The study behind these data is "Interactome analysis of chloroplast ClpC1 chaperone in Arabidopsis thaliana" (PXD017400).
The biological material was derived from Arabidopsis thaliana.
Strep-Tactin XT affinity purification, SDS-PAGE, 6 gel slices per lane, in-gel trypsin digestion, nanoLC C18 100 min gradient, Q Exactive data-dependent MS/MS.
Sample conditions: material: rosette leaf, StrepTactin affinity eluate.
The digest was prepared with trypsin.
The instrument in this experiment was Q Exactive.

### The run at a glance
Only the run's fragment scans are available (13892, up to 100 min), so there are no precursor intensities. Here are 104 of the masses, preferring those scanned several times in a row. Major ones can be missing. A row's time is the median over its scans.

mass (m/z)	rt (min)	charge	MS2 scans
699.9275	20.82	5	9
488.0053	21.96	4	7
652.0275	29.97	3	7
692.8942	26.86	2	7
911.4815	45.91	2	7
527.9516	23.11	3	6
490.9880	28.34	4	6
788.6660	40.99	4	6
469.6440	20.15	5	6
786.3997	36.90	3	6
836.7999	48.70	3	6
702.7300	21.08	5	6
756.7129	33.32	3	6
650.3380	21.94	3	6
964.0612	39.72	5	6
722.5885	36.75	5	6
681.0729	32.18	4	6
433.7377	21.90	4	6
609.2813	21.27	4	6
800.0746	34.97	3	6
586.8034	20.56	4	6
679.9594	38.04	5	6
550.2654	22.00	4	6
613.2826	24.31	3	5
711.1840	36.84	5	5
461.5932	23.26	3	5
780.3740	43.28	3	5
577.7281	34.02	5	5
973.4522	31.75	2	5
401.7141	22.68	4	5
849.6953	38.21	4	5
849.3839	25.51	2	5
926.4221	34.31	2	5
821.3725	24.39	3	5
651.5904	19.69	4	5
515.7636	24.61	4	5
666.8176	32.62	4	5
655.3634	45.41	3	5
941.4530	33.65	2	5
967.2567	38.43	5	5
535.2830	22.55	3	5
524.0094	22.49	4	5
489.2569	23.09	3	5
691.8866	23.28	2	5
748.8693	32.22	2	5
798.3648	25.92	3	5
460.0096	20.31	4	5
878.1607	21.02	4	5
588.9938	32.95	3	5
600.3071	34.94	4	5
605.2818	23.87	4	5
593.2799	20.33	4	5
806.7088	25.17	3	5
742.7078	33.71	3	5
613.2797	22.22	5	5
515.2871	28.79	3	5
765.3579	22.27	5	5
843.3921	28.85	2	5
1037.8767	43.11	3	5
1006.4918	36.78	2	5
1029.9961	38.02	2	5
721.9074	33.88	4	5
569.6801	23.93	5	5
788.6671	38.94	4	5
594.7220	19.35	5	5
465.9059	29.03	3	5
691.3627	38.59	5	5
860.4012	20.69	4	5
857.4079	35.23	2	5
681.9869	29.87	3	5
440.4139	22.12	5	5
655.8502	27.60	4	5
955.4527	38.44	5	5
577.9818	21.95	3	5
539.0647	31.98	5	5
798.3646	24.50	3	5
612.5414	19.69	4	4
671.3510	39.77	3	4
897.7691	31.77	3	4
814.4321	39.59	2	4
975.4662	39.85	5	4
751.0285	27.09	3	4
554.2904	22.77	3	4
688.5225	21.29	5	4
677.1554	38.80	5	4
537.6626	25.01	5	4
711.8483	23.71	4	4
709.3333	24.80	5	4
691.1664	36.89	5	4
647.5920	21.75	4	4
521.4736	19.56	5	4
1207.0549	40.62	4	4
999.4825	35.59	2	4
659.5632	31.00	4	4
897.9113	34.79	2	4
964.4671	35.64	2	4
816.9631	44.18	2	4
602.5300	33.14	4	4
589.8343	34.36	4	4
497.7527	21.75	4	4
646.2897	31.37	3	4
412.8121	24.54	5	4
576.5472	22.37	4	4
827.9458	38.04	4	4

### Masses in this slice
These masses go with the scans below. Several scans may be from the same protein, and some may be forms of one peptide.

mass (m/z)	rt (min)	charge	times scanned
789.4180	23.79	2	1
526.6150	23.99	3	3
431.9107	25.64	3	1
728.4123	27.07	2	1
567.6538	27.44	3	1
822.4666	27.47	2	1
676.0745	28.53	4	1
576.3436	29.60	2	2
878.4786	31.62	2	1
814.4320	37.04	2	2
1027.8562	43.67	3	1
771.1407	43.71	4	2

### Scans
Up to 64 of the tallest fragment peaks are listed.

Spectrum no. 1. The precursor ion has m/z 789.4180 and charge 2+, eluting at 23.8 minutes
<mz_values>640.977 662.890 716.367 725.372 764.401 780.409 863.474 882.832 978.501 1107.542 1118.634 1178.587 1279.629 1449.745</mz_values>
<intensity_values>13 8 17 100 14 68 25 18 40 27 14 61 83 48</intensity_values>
Interpretation: KGLTAEDVNEAFRK - 0.99
Peaks accounted for: 764.401 is y6 | 863.474 is y7 | 978.501 is y8 | 1107.542 is y9 | 1178.587 is y10 | 1279.629 is y11 | 1449.745 is y13 | 725.372 is y13(2+) | 716.367 is b13(2+) | 780.409 is precursor-H2O(2+)

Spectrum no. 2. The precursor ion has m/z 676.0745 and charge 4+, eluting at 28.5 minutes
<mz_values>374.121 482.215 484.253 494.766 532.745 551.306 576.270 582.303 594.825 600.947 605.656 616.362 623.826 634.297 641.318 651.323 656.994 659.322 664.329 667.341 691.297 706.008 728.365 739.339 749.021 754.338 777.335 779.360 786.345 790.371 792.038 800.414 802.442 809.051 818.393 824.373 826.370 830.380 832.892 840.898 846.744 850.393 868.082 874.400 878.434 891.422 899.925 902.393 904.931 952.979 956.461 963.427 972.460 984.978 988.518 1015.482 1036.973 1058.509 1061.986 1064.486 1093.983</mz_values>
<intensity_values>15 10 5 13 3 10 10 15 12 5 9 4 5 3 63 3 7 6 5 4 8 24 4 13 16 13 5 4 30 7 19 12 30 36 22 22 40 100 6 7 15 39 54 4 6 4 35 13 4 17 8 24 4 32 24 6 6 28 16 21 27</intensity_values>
Interpretation: VLDEEFGIVKGTM[+15.9949]TTTHSYTGDQR - 0.99
Peaks accounted for: 576.270 is y5 | 739.339 is y6 | 826.370 is y7 | 963.427 is y8 | 482.215 is y8(2+) | 1064.486 is y9 | 532.745 is y9(2+) | 786.345 is y14(2+) | 850.393 is y15(2+) | 899.925 is y16(2+) | 956.461 is y17(2+) | 984.978 is y18(2+) | 656.994 is y18(3+) | 1058.509 is y19(2+) | 706.008 is y19(3+) | 749.021 is y20(3+) | 792.038 is y21(3+) | 830.380 is y22(3+) | 868.082 is y23(3+) | 790.371 is b7 | 777.335 is y14-H2O(2+) | 818.393 is y15-CH4SO(2+) | 891.422 is y16-NH3(2+) | 952.979 is y18-CH4SO(2+) | 374.121 is int. DEE

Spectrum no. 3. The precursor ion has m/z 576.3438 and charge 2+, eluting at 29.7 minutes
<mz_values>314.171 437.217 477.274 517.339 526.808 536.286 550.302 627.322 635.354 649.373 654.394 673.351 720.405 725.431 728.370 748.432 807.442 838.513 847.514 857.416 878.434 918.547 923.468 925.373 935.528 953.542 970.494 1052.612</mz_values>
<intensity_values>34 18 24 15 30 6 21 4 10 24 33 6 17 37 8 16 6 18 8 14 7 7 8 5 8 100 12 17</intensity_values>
Interpretation: VVDLAHLVASK - 0.99
Peaks accounted for: 517.339 is y5 | 654.394 is y6 | 725.431 is y7 | 838.513 is y8 | 953.542 is y9 | 477.274 is y9(2+) | 1052.612 is y10 | 526.808 is y10(2+) | 314.171 is b3 | 635.354 is b6 | 748.432 is b7 | 847.514 is b8 | 918.547 is b9 | 935.528 is y9-H2O | 437.217 is int. DLAH

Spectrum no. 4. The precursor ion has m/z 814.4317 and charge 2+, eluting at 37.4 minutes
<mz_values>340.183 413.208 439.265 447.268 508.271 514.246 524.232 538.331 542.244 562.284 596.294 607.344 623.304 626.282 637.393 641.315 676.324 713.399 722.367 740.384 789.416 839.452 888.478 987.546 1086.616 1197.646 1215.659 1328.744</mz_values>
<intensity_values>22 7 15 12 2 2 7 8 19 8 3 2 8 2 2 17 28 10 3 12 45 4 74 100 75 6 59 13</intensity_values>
Interpretation: DSPLEVVVLNDSGGVK - 0.99
Peaks accounted for: 562.284 is y6 | 676.324 is y7 | 789.416 is y8 | 888.478 is y9 | 987.546 is y10 | 1086.616 is y11 | 1215.659 is y12 | 1328.744 is y13 | 713.399 is y14(2+) | 413.208 is b4 | 542.244 is b5 | 641.315 is b6 | 740.384 is b7 | 839.452 is b8 | 1197.646 is y12-H2O | 524.232 is b5-H2O | 623.304 is b6-H2O | 722.367 is b7-H2O | 637.393 is int. PLEVVV

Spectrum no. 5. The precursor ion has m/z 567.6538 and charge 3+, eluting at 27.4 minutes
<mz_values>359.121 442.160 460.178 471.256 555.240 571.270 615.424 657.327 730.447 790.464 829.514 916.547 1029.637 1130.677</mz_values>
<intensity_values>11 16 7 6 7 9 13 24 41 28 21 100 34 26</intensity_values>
Interpretation: IVDNETISVDGK[+57.0215]LIK - 0.35; alternatively something else - 0.65
Peaks accounted for: 615.424 is y5 | 730.447 is y6 | 829.514 is y7 | 916.547 is y8 | 1029.637 is y9 | 1130.677 is y10 | 571.270 is b5 | 359.121 is int. DNE | 471.256 is int. DGK[+57.0215]L

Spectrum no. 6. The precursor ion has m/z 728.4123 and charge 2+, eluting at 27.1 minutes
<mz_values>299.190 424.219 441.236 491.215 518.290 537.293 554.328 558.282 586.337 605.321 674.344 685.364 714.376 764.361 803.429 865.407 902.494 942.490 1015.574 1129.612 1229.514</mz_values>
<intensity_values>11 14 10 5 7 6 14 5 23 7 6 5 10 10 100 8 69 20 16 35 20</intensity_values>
Interpretation: AAALNIVPTSTGAAKA - 0.90
Peaks accounted for: 518.290 is y6 | 605.321 is y7 | 803.429 is y9 | 902.494 is y10 | 1015.574 is y11 | 1129.612 is y12 | 554.328 is b6 | 424.219 is b5-NH3 | 537.293 is b6-NH3

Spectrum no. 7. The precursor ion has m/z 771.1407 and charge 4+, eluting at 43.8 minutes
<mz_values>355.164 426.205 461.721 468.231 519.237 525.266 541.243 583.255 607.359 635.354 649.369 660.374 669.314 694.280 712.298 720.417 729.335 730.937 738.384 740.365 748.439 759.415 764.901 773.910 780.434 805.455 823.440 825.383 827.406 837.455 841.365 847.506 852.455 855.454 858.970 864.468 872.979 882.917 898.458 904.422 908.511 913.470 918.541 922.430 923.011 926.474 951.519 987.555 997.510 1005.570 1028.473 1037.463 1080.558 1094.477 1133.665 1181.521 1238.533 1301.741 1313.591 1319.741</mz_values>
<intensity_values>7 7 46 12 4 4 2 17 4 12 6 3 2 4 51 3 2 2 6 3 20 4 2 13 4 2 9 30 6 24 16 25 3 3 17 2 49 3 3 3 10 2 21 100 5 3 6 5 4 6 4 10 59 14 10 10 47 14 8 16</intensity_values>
Against scan 3, this peptide measures about 1929.86 Da heavier. Shared peaks include scan 3's b6, b7, b8 and b9.
Interpretation: VVDLAHLVASKWPGAEAVGSGDPLEDFC[+71.0371]K - 0.75; alternatively something else - 0.25
Peaks accounted for: 468.231 is y3 | 583.255 is y4 | 712.298 is y5 | 825.383 is y6 | 922.430 is y7 | 461.721 is y7(2+) | 1037.463 is y8 | 519.237 is y8(2+) | 1094.477 is y9 | 1181.521 is y10 | 1238.533 is y11 | 669.314 is y12(2+) | 635.354 is b6 | 748.439 is b7 | 847.506 is b8 | 918.541 is b9 | 1005.570 is b10 | 1133.665 is b11 | 1319.741 is b12 | 660.374 is b12(2+) | 837.455 is b16(2+) | 872.979 is b17(2+) | 1080.558 is b22(2+) | 694.280 is y5-H2O | 904.422 is y7-H2O | 987.555 is b10-H2O | 1301.741 is b12-H2O | 864.468 is b17-NH3(2+) | 607.359 is a6 | 355.164 is int. PGAE | 525.266 is int. PGAEAV

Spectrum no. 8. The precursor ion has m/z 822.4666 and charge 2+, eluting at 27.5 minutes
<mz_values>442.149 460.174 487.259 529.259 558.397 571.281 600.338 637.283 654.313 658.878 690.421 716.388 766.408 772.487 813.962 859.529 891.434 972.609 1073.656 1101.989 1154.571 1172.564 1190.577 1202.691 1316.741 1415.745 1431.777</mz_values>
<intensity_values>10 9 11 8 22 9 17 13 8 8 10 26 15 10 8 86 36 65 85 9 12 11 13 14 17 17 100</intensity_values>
Interpretation: IVDNETISVDGKLIK - 0.99
Peaks accounted for: 558.397 is y5 | 772.487 is y7 | 859.529 is y8 | 972.609 is y9 | 1073.656 is y10 | 1202.691 is y11 | 1316.741 is y12 | 658.878 is y12(2+) | 1431.777 is y13 | 716.388 is y13(2+) | 571.281 is b5 | 654.313 is b6-H2O | 813.962 is precursor-NH3(2+)

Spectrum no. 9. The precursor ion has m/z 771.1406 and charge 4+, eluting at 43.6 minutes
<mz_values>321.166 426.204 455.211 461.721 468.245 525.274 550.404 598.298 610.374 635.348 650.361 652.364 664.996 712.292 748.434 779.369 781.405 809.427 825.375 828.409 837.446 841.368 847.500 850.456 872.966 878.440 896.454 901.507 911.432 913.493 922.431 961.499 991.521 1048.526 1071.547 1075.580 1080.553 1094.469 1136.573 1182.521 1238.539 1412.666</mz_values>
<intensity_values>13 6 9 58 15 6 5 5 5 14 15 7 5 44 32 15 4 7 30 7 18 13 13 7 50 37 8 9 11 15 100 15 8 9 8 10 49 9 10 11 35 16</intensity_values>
Interpretation: VVDLAHLVASKWPGAEAVGSGDPLE[+14.0157]DFC[+57.0215]K - 0.20; alternatively VVDLAHLVASKWPGAEAVGSGDPLED[+14.0157]FC[+57.0215]K - 0.15; alternatively something else - 0.65
Positional isomers that this scan does not fully resolve.
Peaks accounted for under the best match: 712.292 is y5 | 825.375 is y6 | 922.431 is y7 | 461.721 is y7(2+) | 1094.469 is y9 | 1238.539 is y11 | 635.348 is b6 | 748.434 is b7 | 847.500 is b8 | 837.446 is b16(2+) | 872.966 is b17(2+) | 1080.553 is b22(2+) | 913.493 is b18-H2O(2+) | 1071.547 is b22-H2O(2+)

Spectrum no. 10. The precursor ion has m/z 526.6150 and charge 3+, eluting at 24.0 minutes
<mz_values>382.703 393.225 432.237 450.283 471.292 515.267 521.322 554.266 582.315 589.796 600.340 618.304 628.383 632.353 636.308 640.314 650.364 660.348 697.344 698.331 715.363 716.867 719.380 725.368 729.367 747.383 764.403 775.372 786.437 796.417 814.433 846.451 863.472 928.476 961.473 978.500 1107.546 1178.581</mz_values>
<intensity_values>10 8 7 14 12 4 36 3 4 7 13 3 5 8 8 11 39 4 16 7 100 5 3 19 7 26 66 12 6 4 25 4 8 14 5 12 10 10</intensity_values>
Same neutral mass as scan 1, at another charge and at about the same time. The peaks in common include that scan's y6, y7, y8, y9, y10 and y13(2+).
Interpretation: KGLTAEDVNEAFRK - 0.99
Peaks accounted for: 450.283 is y3 | 521.322 is y4 | 650.364 is y5 | 764.403 is y6 | 382.703 is y6(2+) | 863.472 is y7 | 432.237 is y7(2+) | 978.500 is y8 | 1107.546 is y9 | 554.266 is y9(2+) | 1178.581 is y10 | 589.796 is y10(2+) | 640.314 is y11(2+) | 725.368 is y13(2+) | 471.292 is b5 | 600.340 is b6 | 715.363 is b7 | 814.433 is b8 | 928.476 is b9 | 632.353 is y5-H2O | 747.383 is y6-NH3 | 846.451 is y7-NH3 | 961.473 is y8-NH3 | 716.867 is y13-NH3(2+) | 582.315 is b6-H2O | 697.344 is b7-H2O | 698.331 is b7-NH3 | 796.417 is b8-H2O | 786.437 is a8

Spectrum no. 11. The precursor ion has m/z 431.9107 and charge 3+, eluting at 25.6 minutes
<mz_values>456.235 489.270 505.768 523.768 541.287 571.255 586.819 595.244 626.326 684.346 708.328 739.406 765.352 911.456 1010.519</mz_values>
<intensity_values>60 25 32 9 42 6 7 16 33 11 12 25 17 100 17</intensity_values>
Interpretation: IVAVGDLHGDLGK - 0.99
Peaks accounted for: 489.270 is y5 | 626.326 is y6 | 739.406 is y7 | 911.456 is y9 | 456.235 is y9(2+) | 1010.519 is y10 | 505.768 is y10(2+) | 541.287 is y11(2+)

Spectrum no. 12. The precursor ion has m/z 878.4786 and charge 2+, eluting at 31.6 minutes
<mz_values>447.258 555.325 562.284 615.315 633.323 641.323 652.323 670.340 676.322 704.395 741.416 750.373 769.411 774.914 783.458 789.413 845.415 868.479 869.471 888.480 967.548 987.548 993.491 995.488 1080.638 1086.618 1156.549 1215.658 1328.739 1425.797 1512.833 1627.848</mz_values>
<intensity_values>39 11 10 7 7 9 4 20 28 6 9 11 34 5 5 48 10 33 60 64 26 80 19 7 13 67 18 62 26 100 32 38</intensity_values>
Against scan 4, the neutral mass is about 128.09 Da heavier. Recurring here: that scan's y6, y7, y8, y9, y10, y11, y12 and y13. Moved by the same mass: that scan's b5 to 670.340 (b6 here), b6 to 769.411 (b7 here), b7 to 868.479 (b8 here), b8 to 967.548 (b9 here).
Interpretation: KDSPLEVVVLNDSGGVK - 0.99
Peaks accounted for: 447.258 is y5 | 562.284 is y6 | 676.322 is y7 | 789.413 is y8 | 888.480 is y9 | 987.548 is y10 | 1086.618 is y11 | 1215.658 is y12 | 1328.739 is y13 | 1425.797 is y14 | 1512.833 is y15 | 1627.848 is y16 | 670.340 is b6 | 769.411 is b7 | 868.479 is b8 | 967.548 is b9 | 1080.638 is b10 | 704.395 is y14-H2O(2+) | 741.416 is a7 | 869.471 is precursor-H2O(2+)

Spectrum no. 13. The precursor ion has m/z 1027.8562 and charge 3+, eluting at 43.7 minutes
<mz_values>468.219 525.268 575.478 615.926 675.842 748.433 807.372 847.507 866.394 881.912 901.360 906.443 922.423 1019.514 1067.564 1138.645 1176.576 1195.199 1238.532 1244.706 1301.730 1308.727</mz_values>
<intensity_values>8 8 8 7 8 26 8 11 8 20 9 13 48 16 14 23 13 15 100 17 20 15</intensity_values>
Interpretation: VVDLAHLVASKWPGAEAVGSGDPLEDFC[+71.0371]K - 0.35; alternatively something else - 0.65
Peaks accounted for: 468.219 is y3 | 922.423 is y7 | 1238.532 is y11 | 881.912 is y17(2+) | 748.433 is b7 | 847.507 is b8 | 807.372 is y6-H2O | 1301.730 is b12-H2O | 525.268 is int. PGAEAV

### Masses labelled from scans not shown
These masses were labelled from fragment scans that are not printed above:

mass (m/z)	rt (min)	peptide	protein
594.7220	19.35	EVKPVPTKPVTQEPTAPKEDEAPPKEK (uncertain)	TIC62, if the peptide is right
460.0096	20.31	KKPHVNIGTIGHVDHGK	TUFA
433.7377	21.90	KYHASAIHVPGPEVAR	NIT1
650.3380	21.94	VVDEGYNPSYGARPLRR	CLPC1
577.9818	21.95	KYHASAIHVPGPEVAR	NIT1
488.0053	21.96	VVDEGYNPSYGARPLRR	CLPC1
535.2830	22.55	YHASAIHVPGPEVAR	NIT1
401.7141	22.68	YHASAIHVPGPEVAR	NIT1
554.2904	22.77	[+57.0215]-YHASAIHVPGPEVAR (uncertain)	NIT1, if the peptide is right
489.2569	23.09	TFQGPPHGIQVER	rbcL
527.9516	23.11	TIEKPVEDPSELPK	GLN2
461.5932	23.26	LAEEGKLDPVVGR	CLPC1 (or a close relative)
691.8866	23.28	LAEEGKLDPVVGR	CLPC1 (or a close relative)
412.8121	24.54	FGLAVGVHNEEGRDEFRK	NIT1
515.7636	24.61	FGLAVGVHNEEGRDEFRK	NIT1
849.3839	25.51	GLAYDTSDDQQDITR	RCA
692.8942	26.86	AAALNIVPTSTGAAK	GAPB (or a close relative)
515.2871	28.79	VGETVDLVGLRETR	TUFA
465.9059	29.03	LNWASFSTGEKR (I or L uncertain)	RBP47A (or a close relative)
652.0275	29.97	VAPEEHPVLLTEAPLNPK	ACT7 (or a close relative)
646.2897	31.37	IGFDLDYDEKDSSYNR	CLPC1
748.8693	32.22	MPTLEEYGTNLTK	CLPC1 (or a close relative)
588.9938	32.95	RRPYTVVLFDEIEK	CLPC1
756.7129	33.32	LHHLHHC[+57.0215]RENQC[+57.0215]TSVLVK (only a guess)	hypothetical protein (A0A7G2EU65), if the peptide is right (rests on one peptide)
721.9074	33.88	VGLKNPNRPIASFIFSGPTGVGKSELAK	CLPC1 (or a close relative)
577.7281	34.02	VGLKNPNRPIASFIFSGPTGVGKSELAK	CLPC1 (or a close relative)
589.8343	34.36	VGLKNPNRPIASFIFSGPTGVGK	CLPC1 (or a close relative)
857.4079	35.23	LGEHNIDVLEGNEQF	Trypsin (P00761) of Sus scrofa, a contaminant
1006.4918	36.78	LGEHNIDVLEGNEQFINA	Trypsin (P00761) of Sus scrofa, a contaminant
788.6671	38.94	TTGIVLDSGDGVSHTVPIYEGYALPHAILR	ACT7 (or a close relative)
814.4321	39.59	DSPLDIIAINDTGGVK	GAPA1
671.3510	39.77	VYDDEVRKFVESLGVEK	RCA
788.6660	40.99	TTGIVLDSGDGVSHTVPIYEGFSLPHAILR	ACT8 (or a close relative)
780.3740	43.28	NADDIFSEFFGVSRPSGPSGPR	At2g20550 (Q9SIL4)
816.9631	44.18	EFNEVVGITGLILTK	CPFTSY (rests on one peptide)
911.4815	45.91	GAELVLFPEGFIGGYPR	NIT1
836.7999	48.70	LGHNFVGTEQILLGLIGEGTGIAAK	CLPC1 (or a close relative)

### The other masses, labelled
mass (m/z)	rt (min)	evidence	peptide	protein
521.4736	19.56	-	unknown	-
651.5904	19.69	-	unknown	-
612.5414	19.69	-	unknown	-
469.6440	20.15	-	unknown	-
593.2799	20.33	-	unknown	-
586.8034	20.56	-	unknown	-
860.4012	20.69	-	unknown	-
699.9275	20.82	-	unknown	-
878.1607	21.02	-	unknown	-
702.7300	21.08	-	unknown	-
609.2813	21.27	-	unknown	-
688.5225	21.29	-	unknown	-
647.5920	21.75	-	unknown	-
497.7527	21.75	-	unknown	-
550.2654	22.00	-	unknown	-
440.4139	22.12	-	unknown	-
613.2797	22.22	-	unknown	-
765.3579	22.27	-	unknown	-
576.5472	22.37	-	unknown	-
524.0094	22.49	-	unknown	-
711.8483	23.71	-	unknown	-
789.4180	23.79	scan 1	KGLTAEDVNEAFRK	GAPB
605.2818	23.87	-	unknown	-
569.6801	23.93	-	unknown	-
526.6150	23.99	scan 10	KGLTAEDVNEAFRK	GAPB
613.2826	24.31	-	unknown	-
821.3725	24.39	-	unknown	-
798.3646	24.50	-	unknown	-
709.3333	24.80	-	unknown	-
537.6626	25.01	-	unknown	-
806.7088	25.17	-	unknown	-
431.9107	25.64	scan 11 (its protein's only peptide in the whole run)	IVAVGDLHGDLGK	SLP1 (rests on one peptide)
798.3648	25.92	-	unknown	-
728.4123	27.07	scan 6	AAALNIVPTSTGAAKA	GAPB (or a close relative)
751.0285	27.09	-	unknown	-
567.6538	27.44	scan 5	IVDNETISVDGK[+57.0215]LIK (only a guess)	GAPB, if the peptide is right
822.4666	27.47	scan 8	IVDNETISVDGKLIK	GAPB
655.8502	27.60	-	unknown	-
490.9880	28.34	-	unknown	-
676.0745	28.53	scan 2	VLDEEFGIVKGTM[+15.9949]TTTHSYTGDQR	GAPB
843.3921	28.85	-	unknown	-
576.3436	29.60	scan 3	VVDLAHLVASK	GAPB
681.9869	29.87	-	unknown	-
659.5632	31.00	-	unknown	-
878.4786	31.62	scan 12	KDSPLEVVVLNDSGGVK	GAPB
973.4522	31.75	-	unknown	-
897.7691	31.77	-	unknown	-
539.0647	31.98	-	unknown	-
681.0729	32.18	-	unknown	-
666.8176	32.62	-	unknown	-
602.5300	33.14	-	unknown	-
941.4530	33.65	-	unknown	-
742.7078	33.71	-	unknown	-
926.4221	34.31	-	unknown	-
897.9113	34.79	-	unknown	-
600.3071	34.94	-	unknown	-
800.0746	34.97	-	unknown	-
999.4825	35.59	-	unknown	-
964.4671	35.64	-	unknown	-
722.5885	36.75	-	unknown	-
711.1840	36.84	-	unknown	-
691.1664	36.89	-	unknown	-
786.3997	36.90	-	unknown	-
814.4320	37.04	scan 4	DSPLEVVVLNDSGGVK	GAPB
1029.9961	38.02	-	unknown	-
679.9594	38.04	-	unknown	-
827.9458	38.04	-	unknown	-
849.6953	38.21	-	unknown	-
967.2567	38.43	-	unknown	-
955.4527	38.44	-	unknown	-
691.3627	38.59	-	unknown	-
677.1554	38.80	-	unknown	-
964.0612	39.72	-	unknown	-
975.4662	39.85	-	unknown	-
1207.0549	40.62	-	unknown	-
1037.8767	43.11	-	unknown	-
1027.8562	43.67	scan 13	VVDLAHLVASKWPGAEAVGSGDPLEDFC[+71.0371]K (only a guess)	GAPB, if the peptide is right
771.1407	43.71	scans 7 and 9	VVDLAHLVASKWPGAEAVGSGDPLEDFC[+71.0371]K (uncertain)	GAPB, if the peptide is right
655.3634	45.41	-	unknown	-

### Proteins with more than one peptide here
- Scans 1, 2, 3, 4, 6, 8, 10 and 12: 7 peptides of Glyceraldehyde-3-phosphate dehydrogenase GAPB, chloroplastic (GAPB, P25857). These scans cover residues 104-120, 141-155, 246-269, 283-298, 334-347 and 407-417 of its 447 residues. 1 of the peptides could also come from a close relative. Scans 5, 7, 9 and 13 may belong here too.